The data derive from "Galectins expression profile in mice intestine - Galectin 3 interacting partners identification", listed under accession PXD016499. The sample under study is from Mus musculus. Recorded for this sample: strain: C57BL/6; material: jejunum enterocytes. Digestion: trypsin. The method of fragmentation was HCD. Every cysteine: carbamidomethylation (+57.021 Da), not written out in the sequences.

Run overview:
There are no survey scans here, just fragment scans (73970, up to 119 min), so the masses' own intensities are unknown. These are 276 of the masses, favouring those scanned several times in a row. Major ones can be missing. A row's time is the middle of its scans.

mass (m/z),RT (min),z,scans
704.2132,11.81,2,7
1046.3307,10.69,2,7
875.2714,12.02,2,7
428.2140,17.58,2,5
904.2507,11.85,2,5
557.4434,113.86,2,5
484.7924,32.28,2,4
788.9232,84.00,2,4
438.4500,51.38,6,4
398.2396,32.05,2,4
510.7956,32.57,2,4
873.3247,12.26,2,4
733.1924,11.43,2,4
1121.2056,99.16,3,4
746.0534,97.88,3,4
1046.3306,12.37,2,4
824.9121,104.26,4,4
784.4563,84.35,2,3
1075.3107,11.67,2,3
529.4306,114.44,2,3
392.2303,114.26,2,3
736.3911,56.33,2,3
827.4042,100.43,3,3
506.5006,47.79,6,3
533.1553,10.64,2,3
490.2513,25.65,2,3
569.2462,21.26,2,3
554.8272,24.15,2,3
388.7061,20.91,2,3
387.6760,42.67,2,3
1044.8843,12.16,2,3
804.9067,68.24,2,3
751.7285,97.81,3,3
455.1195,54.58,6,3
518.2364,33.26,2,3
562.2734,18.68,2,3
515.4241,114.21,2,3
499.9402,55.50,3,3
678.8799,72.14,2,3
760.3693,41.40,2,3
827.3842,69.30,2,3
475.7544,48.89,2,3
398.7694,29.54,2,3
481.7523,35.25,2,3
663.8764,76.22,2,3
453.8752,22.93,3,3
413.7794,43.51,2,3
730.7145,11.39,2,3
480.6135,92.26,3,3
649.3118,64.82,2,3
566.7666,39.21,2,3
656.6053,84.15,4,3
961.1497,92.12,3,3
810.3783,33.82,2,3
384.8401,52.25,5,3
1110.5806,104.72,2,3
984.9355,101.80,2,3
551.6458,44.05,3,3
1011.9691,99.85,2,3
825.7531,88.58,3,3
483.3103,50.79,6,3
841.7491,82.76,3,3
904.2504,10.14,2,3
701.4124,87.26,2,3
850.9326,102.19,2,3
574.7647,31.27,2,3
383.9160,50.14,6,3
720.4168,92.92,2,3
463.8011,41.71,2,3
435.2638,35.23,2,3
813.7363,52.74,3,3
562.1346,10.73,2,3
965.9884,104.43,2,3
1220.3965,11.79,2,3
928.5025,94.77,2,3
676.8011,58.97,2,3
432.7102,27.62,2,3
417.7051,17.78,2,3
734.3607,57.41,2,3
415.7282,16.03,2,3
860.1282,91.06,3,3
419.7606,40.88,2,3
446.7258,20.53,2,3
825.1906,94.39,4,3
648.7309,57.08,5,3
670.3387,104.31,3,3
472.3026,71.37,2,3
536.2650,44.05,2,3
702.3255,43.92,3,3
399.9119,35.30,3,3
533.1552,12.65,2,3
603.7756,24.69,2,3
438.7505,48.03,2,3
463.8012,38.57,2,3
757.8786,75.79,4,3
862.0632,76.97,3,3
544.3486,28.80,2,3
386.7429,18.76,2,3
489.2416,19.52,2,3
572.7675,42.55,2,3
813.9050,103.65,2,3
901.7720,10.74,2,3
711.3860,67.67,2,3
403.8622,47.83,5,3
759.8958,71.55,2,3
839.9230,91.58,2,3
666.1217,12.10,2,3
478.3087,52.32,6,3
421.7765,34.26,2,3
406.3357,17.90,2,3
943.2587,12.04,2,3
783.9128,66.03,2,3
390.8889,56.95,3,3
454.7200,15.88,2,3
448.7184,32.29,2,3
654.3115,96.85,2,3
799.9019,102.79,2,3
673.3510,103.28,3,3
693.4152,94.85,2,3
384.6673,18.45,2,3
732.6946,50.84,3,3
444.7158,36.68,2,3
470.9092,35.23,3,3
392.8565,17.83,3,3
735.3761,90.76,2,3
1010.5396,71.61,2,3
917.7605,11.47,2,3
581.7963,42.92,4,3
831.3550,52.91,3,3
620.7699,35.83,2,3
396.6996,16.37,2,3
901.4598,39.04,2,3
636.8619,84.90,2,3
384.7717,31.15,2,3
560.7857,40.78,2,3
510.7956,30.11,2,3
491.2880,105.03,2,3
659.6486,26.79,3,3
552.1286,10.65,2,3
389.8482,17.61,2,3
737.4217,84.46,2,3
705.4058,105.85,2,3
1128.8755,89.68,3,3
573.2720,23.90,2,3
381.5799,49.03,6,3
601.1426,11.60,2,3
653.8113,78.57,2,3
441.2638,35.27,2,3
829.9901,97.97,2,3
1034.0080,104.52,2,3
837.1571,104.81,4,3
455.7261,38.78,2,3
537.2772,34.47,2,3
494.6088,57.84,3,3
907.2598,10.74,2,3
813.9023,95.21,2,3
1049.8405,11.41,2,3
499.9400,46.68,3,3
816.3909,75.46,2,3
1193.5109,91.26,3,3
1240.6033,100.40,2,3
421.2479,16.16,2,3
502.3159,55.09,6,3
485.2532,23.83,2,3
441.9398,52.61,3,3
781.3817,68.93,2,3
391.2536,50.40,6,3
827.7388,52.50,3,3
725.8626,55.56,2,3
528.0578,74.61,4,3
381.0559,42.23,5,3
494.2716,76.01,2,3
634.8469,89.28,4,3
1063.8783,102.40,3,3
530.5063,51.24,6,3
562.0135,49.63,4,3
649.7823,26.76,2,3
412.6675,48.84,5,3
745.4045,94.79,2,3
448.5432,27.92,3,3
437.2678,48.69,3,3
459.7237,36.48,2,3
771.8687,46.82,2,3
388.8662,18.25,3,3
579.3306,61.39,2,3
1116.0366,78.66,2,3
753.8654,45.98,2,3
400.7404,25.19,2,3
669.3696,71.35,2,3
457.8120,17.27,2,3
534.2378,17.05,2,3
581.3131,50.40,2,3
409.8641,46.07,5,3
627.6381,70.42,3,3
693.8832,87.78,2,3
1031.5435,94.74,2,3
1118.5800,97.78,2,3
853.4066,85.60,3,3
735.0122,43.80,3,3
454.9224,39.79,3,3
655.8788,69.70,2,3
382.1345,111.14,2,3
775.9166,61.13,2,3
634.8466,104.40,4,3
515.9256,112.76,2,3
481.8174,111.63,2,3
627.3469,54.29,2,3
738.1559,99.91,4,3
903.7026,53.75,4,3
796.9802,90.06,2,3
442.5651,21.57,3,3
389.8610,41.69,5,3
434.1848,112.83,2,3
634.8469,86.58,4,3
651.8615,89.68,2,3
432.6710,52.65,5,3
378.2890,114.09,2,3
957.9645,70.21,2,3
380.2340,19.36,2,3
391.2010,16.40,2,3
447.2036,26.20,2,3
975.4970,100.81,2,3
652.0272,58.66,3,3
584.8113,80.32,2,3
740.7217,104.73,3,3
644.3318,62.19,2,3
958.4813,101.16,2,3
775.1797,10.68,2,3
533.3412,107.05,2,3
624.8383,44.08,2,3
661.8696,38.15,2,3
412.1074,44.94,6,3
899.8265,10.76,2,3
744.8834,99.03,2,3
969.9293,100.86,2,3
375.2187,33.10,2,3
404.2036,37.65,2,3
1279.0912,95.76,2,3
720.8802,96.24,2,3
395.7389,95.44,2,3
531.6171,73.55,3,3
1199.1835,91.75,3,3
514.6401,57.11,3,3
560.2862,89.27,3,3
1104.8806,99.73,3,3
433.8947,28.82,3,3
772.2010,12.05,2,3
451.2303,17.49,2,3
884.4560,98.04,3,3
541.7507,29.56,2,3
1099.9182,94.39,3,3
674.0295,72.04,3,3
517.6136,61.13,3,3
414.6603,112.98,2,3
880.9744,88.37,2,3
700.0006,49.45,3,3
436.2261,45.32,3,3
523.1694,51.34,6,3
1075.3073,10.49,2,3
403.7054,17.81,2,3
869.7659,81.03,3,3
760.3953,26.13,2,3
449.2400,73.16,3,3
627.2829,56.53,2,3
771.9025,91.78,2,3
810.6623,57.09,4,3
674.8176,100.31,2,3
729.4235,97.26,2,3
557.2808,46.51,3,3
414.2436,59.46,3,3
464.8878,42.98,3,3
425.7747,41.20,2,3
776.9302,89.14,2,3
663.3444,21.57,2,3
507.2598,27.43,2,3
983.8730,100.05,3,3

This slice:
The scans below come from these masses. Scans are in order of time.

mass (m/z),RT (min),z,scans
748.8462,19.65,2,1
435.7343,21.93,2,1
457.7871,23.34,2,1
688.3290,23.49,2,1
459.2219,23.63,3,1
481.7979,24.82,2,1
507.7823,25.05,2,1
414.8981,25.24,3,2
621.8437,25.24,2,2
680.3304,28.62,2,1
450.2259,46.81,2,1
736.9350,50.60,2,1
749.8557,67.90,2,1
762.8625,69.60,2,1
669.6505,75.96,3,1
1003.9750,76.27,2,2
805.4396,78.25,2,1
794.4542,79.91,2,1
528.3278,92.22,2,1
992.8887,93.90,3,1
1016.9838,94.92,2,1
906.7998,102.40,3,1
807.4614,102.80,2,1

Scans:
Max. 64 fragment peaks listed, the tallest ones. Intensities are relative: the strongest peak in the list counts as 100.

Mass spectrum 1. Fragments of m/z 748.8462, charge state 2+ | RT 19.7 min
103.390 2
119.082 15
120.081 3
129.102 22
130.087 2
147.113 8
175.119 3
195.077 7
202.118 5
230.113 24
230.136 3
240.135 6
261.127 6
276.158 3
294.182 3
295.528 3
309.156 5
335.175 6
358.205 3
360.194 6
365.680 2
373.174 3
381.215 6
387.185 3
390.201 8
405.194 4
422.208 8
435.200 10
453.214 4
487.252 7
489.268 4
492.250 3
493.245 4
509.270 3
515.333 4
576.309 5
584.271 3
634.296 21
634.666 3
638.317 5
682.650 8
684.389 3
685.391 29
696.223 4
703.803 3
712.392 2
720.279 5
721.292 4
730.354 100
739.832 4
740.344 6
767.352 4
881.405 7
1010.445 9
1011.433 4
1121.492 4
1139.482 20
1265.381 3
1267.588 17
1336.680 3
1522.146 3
Candidate: TQKEENEEQSFK, 99%
Peaks accounted for: b2 (230.113), y1-H2O (129.102), y10^2 (634.296), y9 (1139.482), y10 (1267.588), y8 (1010.445), y1 (147.113), y7 (881.405), b4 (487.252), y3 (381.215), parent-NH3^2 (740.344), a2 (202.118), y5 (638.317), y9-H2O (1121.492), y6 (767.352), parent-H2O^2 (739.832), y2 (294.182), y4 (509.270), y4-NH3 (492.250), imm(F) (120.081), b3 (358.205), KEE internal (387.185), y1-NH3 (130.087)

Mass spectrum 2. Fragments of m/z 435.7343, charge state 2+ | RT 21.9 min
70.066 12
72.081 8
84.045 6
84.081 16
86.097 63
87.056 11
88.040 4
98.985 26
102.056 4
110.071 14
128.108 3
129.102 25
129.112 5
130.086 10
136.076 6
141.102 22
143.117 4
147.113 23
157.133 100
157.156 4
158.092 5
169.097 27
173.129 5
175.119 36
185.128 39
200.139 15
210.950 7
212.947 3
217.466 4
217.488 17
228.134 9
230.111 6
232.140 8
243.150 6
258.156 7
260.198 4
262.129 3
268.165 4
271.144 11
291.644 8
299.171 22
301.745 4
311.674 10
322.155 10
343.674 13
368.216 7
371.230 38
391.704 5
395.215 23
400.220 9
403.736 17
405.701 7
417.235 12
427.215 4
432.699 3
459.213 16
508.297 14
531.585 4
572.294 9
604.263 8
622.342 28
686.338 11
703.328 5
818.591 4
Candidate: ALNLHM(ox)R, 99%
Peaks accounted for: a2 (157.133), imm(L/I) (86.097), b2 (185.128), y1 (175.119), y5-CH4SO (622.342), y3-CH4SO (395.215), b3 (299.171), parent-CH4SO^2 (403.736), y3 (459.213), LN-CO internal (200.139), y4-CH4SO (508.297), imm(H) (110.071), y5^2 (343.674), y5 (686.338), imm(N) (87.056), y5-CH4SO^2 (311.674), y2 (322.155), y4 (572.294), LN internal (228.134), y6^2 (400.220), y2-CH4SO (258.156), y6-CH4SO^2 (368.216), imm(R) (129.112), y1-NH3 (158.092), y6-NH3^2 (391.704), parent-NH3^2 (427.215)

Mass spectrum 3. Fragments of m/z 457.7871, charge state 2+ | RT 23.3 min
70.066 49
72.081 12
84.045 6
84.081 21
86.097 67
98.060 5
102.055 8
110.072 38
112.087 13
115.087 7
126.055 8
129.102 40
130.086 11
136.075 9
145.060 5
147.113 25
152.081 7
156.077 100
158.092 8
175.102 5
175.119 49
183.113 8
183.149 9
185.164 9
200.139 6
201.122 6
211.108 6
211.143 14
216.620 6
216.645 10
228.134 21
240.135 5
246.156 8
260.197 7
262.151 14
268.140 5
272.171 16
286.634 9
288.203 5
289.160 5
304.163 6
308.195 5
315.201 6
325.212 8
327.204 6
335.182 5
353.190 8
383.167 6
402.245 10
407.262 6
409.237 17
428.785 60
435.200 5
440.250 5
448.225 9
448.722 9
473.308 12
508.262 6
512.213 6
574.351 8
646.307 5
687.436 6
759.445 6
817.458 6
Candidate: LNITPTKK, 99%
Peaks accounted for: imm(L/I) (86.097), imm(P) (70.066), y1-H2O (129.102), y1 (147.113), b2 (228.134), imm(K-NH3) (84.081), y4 (473.308), y1-NH3 (130.086), y5 (574.351), a2 (200.139), y6 (687.436), PTK internal (327.204), b2-NH3 (211.108)

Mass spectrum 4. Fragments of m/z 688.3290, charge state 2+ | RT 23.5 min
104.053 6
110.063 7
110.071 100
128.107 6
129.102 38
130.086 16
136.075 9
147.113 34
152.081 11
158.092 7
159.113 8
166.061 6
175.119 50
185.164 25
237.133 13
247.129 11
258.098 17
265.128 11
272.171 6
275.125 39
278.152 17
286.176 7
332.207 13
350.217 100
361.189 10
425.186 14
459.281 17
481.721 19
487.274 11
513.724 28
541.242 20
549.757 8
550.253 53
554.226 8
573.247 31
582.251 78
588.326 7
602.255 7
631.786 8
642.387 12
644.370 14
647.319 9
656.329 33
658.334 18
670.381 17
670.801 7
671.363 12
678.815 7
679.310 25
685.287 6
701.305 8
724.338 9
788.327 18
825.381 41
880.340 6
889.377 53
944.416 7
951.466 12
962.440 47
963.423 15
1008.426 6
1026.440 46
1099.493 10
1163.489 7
Candidate: IVHHTSFEM(ox)MK, 98%
Peaks accounted for: b3 (350.217), imm(H) (110.071), y9^2 (582.251), y7 (889.377), y9-CH4SO^2 (550.253), y8-CH4SO (962.440), y8 (1026.440), y7-CH4SO (825.381), HH internal (275.125), y1-H2O (129.102), y1 (147.113), parent-CH4SO^2 (656.329), y9-H2O^2 (573.247), y8^2 (513.724), a2 (185.164), parent-H2O^2 (679.310), y8-CH4SO^2 (481.721), y6 (788.327), y2 (278.152), a4 (459.281), y1-NH3 (130.086), y3 (425.186), VH internal (237.133), b3-H2O (332.207), b8 (951.466), HH-CO internal (247.129), b4 (487.274), y9-CH4SO (1099.493), y3-CH4SO (361.189), y10^2 (631.786), y5 (701.305), b9^2 (549.757), y4 (554.226), b5 (588.326), y9 (1163.489), imm(M) (104.053), y8-H2O (1008.426)

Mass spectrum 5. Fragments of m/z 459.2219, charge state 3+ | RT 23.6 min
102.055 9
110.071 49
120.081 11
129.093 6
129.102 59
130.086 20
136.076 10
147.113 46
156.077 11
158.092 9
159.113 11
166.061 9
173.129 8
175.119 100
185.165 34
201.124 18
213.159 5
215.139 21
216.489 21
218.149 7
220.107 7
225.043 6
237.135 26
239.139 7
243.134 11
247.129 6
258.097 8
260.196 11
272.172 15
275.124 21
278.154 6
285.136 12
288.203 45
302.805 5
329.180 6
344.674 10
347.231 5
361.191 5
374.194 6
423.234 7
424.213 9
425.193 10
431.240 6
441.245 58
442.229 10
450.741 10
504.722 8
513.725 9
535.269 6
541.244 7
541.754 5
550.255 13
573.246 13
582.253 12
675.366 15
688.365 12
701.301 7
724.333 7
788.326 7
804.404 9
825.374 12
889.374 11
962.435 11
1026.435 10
Same neutral mass as scan 4, in a different charge state and at about the same time. The peaks in common include that scan's y2, y3, y5, y6, y7, y8, y8^2 and y9^2.
Candidate: IVHHTSFEM(ox)MK, 85%; or IVHHTSFEMM(ox)K, 15%
Peaks accounted for (first sequence): y1-H2O (129.102), imm(H) (110.071), y1 (147.113), a2 (185.165), y1-NH3 (130.086), b6 (675.366), y9-CH4SO^2 (550.255), y9-H2O^2 (573.246), y9^2 (582.253), imm(F) (120.081), y7 (889.374), y8-CH4SO (962.435), y3 (425.193), y8 (1026.435), b7-H2O (804.404), y8^2 (513.725), imm(E) (102.055), y8-H2O^2 (504.722), y6-CH4SO (724.333), y6 (788.326), y5 (701.301), b6-H2O^2 (329.180), VHH internal (374.194), y2 (278.154), b2 (213.159), y3-CH4SO (361.191)

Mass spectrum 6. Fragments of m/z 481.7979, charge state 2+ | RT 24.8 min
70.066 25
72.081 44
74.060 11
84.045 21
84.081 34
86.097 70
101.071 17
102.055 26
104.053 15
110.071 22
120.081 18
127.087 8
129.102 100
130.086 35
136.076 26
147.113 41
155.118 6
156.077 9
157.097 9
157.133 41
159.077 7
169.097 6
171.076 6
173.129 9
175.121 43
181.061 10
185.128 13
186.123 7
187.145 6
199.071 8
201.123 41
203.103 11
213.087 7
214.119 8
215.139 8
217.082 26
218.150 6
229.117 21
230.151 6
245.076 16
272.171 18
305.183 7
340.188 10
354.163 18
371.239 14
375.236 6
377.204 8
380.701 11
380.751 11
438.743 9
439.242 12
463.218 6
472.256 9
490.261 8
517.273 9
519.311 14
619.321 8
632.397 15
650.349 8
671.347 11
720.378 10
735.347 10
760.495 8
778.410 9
Candidate: TTKLTLSAK, 99%
Peaks accounted for: y1-H2O (129.102), imm(L/I) (86.097), y2-NH3 (201.123), y1 (147.113), y1-NH3 (130.086), imm(K-NH3) (84.081), y6 (632.397), y5 (519.311), a1 (74.060), y7^2 (380.751), b2 (203.103), y7 (760.495), y3 (305.183), y2 (218.150)

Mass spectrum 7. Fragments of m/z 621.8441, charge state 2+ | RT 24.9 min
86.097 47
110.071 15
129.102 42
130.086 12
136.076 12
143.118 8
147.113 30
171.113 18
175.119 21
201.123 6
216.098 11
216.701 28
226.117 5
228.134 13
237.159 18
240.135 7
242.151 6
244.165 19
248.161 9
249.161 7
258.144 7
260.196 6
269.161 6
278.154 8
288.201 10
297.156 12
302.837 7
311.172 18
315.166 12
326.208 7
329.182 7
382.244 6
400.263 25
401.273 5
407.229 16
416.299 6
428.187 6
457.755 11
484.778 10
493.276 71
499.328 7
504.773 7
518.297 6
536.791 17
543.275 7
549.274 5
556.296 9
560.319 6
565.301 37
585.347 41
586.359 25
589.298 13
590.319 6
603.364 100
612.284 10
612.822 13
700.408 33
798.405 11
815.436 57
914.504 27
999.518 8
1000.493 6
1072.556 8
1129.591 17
Candidate: IGGTVDNSVRPK, 99%
Peaks accounted for: y7 (815.436), imm(L/I) (86.097), y1-H2O (129.102), y11^2 (565.301), y6 (700.408), y1 (147.113), y8 (914.504), y5 (586.359), y3 (400.263), y2 (244.165), b2 (171.113), b4-H2O (311.172), y10^2 (536.791), y11 (1129.591), b3 (228.134), y1-NH3 (130.086), GGTV internal (315.166), y8^2 (457.755), GGT internal (216.098), y7-NH3 (798.405), y11-H2O^2 (556.296), b10 (999.518), a2 (143.118), GTV-H2O internal (240.135), b6 (543.275), b4 (329.182), GTV internal (258.144), y4 (499.328), TV internal (201.123)

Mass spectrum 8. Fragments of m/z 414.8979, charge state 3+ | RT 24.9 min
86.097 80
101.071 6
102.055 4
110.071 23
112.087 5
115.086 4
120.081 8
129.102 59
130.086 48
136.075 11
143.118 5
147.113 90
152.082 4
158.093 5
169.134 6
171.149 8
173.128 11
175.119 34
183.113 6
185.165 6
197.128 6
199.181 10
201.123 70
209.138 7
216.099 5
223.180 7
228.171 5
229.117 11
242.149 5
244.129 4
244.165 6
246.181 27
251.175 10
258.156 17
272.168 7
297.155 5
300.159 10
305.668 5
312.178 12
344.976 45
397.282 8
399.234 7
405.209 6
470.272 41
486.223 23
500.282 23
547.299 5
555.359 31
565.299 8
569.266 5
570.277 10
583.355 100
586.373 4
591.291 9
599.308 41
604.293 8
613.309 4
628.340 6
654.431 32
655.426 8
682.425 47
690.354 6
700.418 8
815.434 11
Same neutral mass as scan 7, in a different charge state and at about the same time. Recurring here: scan 7's y1, y2, y5, y6, y7 and y11^2.
Candidate: IGGTVDNSVRPK, 99%
Peaks accounted for: y1 (147.113), imm(L/I) (86.097), y1-H2O (129.102), y1-NH3 (130.086), y7 (815.434), y11^2 (565.299), y6 (700.418), y2 (244.165), GGT internal (216.099), imm(R-NH3) (112.087), a2 (143.118), y5 (586.373)

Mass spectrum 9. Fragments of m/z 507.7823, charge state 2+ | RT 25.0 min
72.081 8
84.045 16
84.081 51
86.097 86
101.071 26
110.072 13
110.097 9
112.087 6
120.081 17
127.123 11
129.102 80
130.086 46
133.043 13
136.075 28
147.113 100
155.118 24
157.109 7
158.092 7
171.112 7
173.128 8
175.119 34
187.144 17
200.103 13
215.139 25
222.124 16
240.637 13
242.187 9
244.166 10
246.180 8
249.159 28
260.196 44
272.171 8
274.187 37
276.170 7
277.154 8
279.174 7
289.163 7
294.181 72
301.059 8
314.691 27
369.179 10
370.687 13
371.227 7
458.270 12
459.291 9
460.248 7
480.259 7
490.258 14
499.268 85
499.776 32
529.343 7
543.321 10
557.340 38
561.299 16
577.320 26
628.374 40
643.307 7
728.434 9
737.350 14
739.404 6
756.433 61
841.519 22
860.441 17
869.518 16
Candidate: (+26)-KGEITGEVR, 40%
Peaks accounted for: imm(L/I) (86.097), parent-NH3^2 (499.268), imm(K-NH3) (84.081), y2 (274.187), y1 (175.119), b1 (155.118), y8 (860.441), y5 (561.299), imm(E-H2O) (84.045), a1 (127.123), imm(V) (72.081), y4 (460.248), y1-NH3 (158.092), y1-H2O (157.109), imm(R-NH3) (112.087)

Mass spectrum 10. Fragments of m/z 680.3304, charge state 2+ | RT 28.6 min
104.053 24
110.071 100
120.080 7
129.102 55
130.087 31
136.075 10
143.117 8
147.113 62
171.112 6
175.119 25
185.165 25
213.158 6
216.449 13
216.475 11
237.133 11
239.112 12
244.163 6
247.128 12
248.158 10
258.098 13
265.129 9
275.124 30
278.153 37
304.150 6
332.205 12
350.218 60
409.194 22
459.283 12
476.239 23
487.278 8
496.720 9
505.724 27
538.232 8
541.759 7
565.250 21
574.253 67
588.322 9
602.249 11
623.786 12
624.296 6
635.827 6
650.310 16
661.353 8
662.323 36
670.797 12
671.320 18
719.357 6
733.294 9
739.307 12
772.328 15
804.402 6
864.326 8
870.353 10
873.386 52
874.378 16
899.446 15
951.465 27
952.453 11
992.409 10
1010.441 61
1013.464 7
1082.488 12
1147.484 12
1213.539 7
Compared with scan 4, this peptide measures about 16.00 Da lighter. Recurring here: that scan's b3, b4, b5, b8, y1 and y2. Moved by the same mass, divided by the ion's charge: that scan's b9^2 to 541.759, y3 to 409.194, y4 to 538.232, y6 to 772.328, y7 to 873.386.
Candidate: IVHHTSFEMMK, 99%
Peaks accounted for: imm(H) (110.071), y9^2 (574.253), y1 (147.113), y8 (1010.441), b3 (350.218), y1-H2O (129.102), y7 (873.386), y2 (278.153), y1-NH3 (130.087), HH internal (275.124), y8^2 (505.724), b8 (951.465), a2 (185.165), imm(M) (104.053), b8^2 (476.239), y3 (409.194), y9-H2O^2 (565.250), parent-H2O^2 (671.320), y6 (772.328), HH-CO internal (247.128), a4 (459.283), y9 (1147.484), b9 (1082.488), y10^2 (623.786), HT internal (239.112), b3-H2O (332.205), VH internal (237.133), y8-H2O^2 (496.720), b5 (588.322), b4 (487.278), y4 (538.232), b10 (1213.539), imm(F) (120.080), b9^2 (541.759), b7-H2O (804.402), b2 (213.158)

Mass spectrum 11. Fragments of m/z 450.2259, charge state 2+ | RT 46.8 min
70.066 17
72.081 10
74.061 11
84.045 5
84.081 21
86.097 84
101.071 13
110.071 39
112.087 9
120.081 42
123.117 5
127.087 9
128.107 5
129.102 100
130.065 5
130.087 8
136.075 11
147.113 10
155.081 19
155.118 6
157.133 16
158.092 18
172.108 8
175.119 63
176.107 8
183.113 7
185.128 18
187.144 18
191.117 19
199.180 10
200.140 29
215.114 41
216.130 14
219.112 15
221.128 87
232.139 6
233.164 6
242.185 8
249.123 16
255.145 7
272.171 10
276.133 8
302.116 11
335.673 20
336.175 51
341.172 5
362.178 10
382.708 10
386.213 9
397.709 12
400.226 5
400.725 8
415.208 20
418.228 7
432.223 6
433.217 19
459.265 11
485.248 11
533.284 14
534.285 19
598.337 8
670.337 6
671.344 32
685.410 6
Candidate: (+26)-AGM(ox)IFYR, 30%
Peaks accounted for: imm(L/I) (86.097), y1 (175.119), imm(F) (120.081), b2 (155.081), y1-NH3 (158.092), a1 (70.066), b3 (302.116), y3 (485.248), imm(Y) (136.075), imm(R-NH3) (112.087), a2 (127.087), y4 (598.337), parent-CH4SO^2 (418.228)

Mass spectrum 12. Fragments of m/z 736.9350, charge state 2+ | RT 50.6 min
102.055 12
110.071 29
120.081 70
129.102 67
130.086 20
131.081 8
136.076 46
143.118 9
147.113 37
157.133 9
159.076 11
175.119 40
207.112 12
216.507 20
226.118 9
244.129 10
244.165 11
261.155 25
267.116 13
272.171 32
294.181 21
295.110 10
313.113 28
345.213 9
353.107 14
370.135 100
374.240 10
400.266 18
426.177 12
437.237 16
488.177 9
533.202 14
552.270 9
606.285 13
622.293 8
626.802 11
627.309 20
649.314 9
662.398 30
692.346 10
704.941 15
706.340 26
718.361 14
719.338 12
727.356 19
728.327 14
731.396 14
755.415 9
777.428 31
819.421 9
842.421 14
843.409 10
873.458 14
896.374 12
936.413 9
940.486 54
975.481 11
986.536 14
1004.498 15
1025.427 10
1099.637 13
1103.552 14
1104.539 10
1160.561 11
Candidate: RAVM(ox)VSNVLLINK, 90%
Peaks accounted for: y1-H2O (129.102), y1 (147.113), y2 (261.155), y1-NH3 (130.086), b8^2 (437.237), b8 (873.458), b9 (986.536), b10 (1099.637), y2-NH3 (244.129), y3 (374.240)

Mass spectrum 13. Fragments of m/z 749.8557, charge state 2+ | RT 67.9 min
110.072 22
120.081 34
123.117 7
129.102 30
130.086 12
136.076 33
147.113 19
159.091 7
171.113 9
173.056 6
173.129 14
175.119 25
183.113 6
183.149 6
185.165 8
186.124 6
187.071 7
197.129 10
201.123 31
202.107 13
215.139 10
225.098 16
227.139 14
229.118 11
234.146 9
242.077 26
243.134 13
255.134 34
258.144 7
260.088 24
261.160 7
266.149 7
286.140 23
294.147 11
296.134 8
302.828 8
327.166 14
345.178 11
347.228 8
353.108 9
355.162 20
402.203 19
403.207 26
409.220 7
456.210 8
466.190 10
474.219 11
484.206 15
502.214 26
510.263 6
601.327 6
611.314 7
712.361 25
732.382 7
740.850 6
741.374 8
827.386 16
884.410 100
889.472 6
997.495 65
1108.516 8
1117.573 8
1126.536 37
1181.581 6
Candidate: DGSLEIGDTTTFSR, 99%
Peaks accounted for: y8 (884.410), y9 (997.495), y10 (1126.536), imm(F) (120.081), SL internal (201.123), b3-H2O (242.077), b5 (502.214), y6 (712.361), y1 (175.119), b3 (260.088), IGD internal (286.140), b4-H2O (355.162), y7 (827.386), b5-H2O (484.206), SL-CO internal (173.129), LE internal (243.134), a5 (474.219), LE-CO internal (215.139), IG internal (171.113), y10-H2O (1108.516), y5 (611.314), GSL internal (258.144), y3 (409.220), b2 (173.056), parent-H2O^2 (740.850), y4 (510.263), SL-H2O internal (183.113)

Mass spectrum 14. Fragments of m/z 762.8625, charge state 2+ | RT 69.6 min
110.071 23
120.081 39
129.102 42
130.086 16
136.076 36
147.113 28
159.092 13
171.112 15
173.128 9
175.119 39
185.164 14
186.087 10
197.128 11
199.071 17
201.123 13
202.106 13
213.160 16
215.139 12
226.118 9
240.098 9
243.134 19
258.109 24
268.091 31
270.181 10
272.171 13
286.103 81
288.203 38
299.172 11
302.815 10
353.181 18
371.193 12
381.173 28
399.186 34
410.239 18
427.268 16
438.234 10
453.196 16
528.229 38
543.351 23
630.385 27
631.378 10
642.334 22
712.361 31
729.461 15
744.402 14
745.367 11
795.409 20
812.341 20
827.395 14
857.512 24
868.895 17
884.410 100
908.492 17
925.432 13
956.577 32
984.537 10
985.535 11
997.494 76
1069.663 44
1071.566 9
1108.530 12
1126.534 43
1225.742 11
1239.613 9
Relative to scan 13, this peptide measures about 26.01 Da heavier. Recurring here: that scan's y1, y6, y7, y8, y9 and y10. Shifted by that mass: that scan's b2 to 199.071, b3 to 286.103, b5 to 528.229.
Candidate: (+26)-DGSLEIGDTTTFSR, 85%
Peaks accounted for: y8 (884.410), b3 (286.103), y9 (997.494), y10 (1126.534), y1 (175.119), imm(F) (120.081), b5 (528.229), b4 (399.186), b3-H2O (268.091), y6 (712.361), b4-H2O (381.173), a3 (258.109), LE internal (243.134), b2 (199.071), IG internal (171.112), y7 (827.395), SL internal (201.123), a4 (371.193), LE-CO internal (215.139), y10-H2O (1108.530), SL-CO internal (173.128), y11 (1239.613)

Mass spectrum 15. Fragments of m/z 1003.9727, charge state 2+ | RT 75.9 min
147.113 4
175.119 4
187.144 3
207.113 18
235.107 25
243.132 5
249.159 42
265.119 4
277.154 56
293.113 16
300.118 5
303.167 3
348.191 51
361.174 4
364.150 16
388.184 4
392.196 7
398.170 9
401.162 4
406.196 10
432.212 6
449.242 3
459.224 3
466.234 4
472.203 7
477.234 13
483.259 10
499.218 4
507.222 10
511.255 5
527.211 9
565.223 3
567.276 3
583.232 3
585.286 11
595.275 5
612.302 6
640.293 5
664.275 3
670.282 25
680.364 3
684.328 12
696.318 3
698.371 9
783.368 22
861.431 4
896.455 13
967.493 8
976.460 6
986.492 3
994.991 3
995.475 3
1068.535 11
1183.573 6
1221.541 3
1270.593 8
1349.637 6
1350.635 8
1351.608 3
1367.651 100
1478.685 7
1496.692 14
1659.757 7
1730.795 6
Candidate: LYAYEPSDTALLYDNMK, 99%
Peaks accounted for: y12 (1367.651), b2 (277.154), b3 (348.191), a2 (249.159), y5 (670.282), YA internal (235.107), y6 (783.368), YA-CO internal (207.113), AYE internal (364.150), YE internal (293.113), y13 (1496.692), y7 (896.455), y12^2 (684.328), y9 (1068.535), PSDTAL internal (585.286), y4 (507.222), a4 (483.259), YAYE internal (527.211), YAY internal (398.170), y11 (1270.593), y12-NH3 (1350.635), y8 (967.493), y13-H2O (1478.685), y14 (1659.757), y3 (392.196), PSDTA internal (472.203), y12-H2O (1349.637), a5 (612.302), y10 (1183.573), y15 (1730.795), PSD internal (300.118), b4 (511.255), b5 (640.293), YE-CO internal (265.119), y1 (147.113)

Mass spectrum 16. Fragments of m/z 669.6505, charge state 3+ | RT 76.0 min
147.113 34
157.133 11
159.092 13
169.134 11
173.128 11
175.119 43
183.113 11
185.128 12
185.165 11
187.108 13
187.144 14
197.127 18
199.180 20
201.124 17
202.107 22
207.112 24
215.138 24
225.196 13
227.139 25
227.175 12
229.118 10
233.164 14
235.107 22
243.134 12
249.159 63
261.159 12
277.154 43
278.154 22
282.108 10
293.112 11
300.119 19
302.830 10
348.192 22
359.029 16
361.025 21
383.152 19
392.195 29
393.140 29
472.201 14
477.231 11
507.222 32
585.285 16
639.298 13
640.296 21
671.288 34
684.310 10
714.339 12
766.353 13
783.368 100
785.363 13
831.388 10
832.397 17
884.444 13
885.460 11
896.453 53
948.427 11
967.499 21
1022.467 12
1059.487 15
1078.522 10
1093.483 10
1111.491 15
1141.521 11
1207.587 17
Same neutral mass as scan 15, at another charge and at about the same time. Recurring here: that scan's b2, b3, b5, y1, y3, y4, y6 and y7.
Candidate: LYAYEPSDTALLYDNMK, 99%
Peaks accounted for: y6 (783.368), a2 (249.159), y7 (896.453), b2 (277.154), y1 (147.113), y4 (507.222), YDN internal (393.140), y3 (392.195), b3 (348.192), y2 (278.154), b5 (640.296), PSD internal (300.119), PSDTAL internal (585.285), b10 (1111.491), PSDTA internal (472.201), PSD-H2O internal (282.108), b10-H2O (1093.483)

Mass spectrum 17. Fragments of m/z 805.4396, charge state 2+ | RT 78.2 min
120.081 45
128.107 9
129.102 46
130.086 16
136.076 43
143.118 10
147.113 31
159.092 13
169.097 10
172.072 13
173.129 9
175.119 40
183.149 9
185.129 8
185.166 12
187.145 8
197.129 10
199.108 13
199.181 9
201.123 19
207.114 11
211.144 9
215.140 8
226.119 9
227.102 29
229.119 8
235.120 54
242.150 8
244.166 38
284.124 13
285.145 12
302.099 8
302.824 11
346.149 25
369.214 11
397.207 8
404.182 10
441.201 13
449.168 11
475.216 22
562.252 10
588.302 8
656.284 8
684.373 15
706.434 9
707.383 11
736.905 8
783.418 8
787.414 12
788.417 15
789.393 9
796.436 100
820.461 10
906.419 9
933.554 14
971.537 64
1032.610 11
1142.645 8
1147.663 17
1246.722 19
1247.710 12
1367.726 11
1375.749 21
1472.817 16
Candidate: HPEVDVLINFASLR, 99%
Peaks accounted for: parent-H2O^2 (796.436), b2 (235.120), imm(F) (120.081), y1 (175.119), b3-H2O (346.149), y12 (1375.749), y11 (1246.722), y10 (1147.663), y13 (1472.817), y8 (933.554), PEVD internal (441.201), y9 (1032.610), y6 (707.383), y7 (820.461), y13^2 (736.905)

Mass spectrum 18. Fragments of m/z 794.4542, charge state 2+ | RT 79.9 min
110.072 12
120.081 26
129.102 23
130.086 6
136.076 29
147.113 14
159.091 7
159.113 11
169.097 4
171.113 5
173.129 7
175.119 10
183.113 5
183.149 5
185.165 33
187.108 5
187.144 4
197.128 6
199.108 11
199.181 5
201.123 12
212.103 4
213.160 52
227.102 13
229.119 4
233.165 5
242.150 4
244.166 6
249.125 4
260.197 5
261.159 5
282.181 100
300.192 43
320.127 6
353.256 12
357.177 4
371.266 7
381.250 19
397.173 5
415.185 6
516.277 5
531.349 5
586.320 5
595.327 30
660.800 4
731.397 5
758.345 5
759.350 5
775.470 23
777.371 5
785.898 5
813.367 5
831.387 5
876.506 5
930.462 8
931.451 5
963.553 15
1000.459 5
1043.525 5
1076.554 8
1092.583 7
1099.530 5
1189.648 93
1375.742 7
Candidate: VLSVPESTPFTAVLK, 99%
Peaks accounted for: b3-H2O (282.181), y11 (1189.648), b2 (213.160), b3 (300.192), a2 (185.165), y11^2 (595.327), imm(F) (120.081), y7 (775.470), y1-H2O (129.102), b4-H2O (381.250), y9 (963.553), y1 (147.113), PE internal (227.102), LS internal (201.123), TP internal (199.108), SV-CO internal (159.113), LS-CO internal (173.129), y10 (1092.583), y13 (1375.742), VP internal (197.128), PEST internal (415.185), y1-NH3 (130.086), y11-H2O^2 (586.320), y5 (531.349), AV internal (171.113), LS-H2O internal (183.113), SV internal (187.108), y2 (260.197), FT internal (249.125), SV-H2O internal (169.097)

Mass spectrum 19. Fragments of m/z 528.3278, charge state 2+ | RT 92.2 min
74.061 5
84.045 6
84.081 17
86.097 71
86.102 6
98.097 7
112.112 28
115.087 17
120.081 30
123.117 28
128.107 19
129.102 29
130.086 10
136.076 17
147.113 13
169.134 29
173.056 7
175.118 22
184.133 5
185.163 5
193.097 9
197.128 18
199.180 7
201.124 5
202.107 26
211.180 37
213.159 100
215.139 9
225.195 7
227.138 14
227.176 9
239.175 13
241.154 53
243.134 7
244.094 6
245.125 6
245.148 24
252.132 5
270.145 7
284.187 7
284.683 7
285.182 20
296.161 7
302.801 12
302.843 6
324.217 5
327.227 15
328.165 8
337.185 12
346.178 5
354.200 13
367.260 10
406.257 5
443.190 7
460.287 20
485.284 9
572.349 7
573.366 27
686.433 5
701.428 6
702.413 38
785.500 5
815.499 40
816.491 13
Candidate: (+26)-TLIEILATR, 60%
Peaks accounted for: a2 (213.159), imm(L/I) (86.097), b2 (241.154), y7 (815.499), y6 (702.413), y5 (573.366), y1 (175.118), y4 (460.287), imm(E-H2O) (84.045), imm(T) (74.061)

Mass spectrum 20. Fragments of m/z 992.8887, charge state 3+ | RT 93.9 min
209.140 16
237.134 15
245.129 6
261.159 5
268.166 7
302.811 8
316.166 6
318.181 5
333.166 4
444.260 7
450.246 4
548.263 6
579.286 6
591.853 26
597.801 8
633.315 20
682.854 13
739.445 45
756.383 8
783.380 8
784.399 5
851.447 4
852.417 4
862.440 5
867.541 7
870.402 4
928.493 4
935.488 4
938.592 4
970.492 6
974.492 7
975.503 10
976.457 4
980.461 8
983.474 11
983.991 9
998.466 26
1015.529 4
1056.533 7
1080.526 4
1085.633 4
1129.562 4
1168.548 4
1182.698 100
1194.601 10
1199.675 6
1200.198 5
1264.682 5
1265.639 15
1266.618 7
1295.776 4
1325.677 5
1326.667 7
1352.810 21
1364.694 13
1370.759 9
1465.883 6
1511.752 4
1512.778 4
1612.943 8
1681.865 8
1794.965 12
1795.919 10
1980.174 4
Candidate: HVNVEGFSQPVAVFLGIPFAKPPLGSLR, 99%
Peaks accounted for: y11 (1182.698), y7 (739.445), y11^2 (591.853), b9 (998.466), y13 (1352.810), b12^2 (633.315), a2 (209.140), b2 (237.134), b12 (1265.639), b13 (1364.694), b13^2 (682.854), b17 (1794.965), b11 (1194.601), y26^2 (1370.759), b16 (1681.865), y15 (1612.943), b11^2 (597.801), b7 (783.380), b9-H2O (980.461), b14^2 (756.383), PFAK internal (444.260), PVA internal (268.166), y8 (867.541), b5 (579.286), PFA internal (316.166), y14 (1465.883), y23^2 (1199.675), b10^2 (548.263), PF internal (245.129), AVF internal (318.181), FL internal (261.159), b24-NH3^2 (1264.682), b8 (870.402), y12 (1295.776), b4 (450.246), y9 (938.592), y10 (1085.633), b3-H2O (333.166), b14 (1511.752)

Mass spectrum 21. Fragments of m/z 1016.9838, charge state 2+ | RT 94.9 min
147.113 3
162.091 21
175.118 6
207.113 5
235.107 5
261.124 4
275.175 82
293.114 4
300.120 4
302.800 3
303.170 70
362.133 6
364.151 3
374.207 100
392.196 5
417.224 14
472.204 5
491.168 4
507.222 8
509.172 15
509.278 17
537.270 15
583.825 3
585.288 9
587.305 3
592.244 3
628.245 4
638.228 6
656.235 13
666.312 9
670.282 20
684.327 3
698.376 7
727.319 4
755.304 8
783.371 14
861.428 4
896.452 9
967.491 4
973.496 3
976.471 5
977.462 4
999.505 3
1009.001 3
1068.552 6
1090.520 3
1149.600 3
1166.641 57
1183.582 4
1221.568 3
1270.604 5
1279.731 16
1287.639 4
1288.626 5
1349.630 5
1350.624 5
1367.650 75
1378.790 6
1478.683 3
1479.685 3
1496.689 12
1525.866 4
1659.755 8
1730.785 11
Against scan 15, the neutral mass is about 26.02 Da heavier. Recurring here: scan 15's y7, y8, y11, y12, y12^2, y13, y14 and y15. Shifted by that mass: that scan's b2 to 303.170, b3 to 374.207, b4 to 537.270, b5 to 666.312.
Candidate: (+26)-LYAYEPSDTALLYDNMK, 90%
Peaks accounted for: b3 (374.207), a2 (275.175), y12 (1367.650), b2 (303.170), y5 (670.282), a4 (509.278), b4 (537.270), y6 (783.371), y13 (1496.689), y15 (1730.785), b5 (666.312), PSDTAL internal (585.288), y7 (896.452), y4 (507.222), y14 (1659.755), y11 (1270.604), YA internal (235.107), y12-NH3 (1350.624), y12-H2O (1349.630), PSDTA internal (472.204), y3 (392.196), YA-CO internal (207.113), y8 (967.491), YE internal (293.114), PSD internal (300.120), y2-NH3 (261.124), y13-H2O M+1 (1479.685), AYE internal (364.151), y13-H2O (1478.683), y1 (147.113), y12^2 (684.327)

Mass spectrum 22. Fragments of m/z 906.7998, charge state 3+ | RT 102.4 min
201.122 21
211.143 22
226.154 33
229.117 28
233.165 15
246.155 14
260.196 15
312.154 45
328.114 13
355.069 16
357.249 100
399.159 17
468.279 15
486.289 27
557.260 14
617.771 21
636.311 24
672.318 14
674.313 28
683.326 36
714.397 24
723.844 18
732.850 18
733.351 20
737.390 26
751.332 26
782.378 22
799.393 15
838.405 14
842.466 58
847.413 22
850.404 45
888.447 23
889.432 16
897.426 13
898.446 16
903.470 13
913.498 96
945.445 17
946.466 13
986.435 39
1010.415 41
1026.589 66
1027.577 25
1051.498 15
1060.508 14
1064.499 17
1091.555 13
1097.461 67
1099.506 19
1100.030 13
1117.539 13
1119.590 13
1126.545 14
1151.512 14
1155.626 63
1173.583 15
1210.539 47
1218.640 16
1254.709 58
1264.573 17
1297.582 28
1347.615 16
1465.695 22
Candidate: LPKPWDPDDAETVVELAQDLEPLK, 99%
Peaks accounted for: y3 (357.249), y8 (913.498), y9 (1026.589), y10 (1155.626), y7 (842.466), y11 (1254.709), b12^2 (683.326), PK internal (226.154), VE internal (229.117), b12-H2O^2 (674.313), y4 (486.289), b6 (737.390), y6 (714.397), b14^2 (782.378), b2 (211.143), TV internal (201.122), b13^2 M+1 (733.351), b13^2 (732.850), b13-H2O^2 (723.844), b9 (1064.499), b11 (1264.573), b12-H2O (1347.615), y2 (260.196), b19-H2O^2 (1051.498), y4-H2O (468.279), b15-NH3^2 (838.405), b19^2 (1060.508), b10-H2O (1117.539), DPD internal (328.114)

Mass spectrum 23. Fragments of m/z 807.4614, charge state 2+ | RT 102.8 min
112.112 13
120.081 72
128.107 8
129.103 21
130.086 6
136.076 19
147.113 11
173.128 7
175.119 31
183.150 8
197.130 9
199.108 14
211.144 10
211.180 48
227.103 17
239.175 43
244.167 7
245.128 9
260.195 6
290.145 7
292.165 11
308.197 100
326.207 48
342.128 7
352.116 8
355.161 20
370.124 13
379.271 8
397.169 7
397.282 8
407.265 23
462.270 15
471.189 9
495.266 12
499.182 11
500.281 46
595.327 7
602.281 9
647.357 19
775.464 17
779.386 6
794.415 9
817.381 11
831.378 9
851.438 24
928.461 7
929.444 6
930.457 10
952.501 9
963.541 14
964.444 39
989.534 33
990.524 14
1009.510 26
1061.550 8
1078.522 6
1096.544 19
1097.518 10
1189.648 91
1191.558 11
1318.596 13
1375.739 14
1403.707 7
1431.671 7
Relative to scan 18, this peptide measures about 26.01 Da heavier. Shared peaks include that scan's y1, y2, y7, y9, y11, y11^2 and y13. Moved by the same mass: scan 18's b2 to 239.175, b3 to 326.207.
Candidate: (+26)-VLSVPESTPFTAVLK, 80%
Peaks accounted for: b3-H2O (308.197), y11 (1189.648), imm(F) (120.081), a2 (211.180), b3 (326.207), b2 (239.175), b4-H2O (407.265), y1-H2O (129.103), PE internal (227.103), y7 (775.464), TP internal (199.108), y13 (1375.739), y9 (963.541), y1 (147.113), VP internal (197.130), PF internal (245.128), y11^2 (595.327), y2 (260.195), y1-NH3 (130.086)

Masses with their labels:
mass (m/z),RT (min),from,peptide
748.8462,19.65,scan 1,TQKEENEEQSFK
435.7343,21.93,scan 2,ALNLHM(ox)R
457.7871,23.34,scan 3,LNITPTKK
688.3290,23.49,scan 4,IVHHTSFEM(ox)MK
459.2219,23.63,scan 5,IVHHTSFEM(ox)MK (site uncertain)
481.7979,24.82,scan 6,TTKLTLSAK
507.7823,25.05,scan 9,(+26)-KGEITGEVR (only a guess)
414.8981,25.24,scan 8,IGGTVDNSVRPK
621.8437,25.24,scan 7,IGGTVDNSVRPK
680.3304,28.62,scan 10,IVHHTSFEMMK
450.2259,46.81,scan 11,(+26)-AGM(ox)IFYR (only a guess)
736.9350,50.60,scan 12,RAVM(ox)VSNVLLINK
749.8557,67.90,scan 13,DGSLEIGDTTTFSR
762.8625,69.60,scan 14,(+26)-DGSLEIGDTTTFSR
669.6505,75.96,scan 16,LYAYEPSDTALLYDNMK
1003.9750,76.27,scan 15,LYAYEPSDTALLYDNMK
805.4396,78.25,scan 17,HPEVDVLINFASLR
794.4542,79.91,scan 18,VLSVPESTPFTAVLK
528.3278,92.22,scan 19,(+26)-TLIEILATR (uncertain)
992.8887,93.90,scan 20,HVNVEGFSQPVAVFLGIPFAKPPLGSLR
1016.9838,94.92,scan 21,(+26)-LYAYEPSDTALLYDNMK
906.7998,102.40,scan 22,LPKPWDPDDAETVVELAQDLEPLK
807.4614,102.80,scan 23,(+26)-VLSVPESTPFTAVLK (uncertain)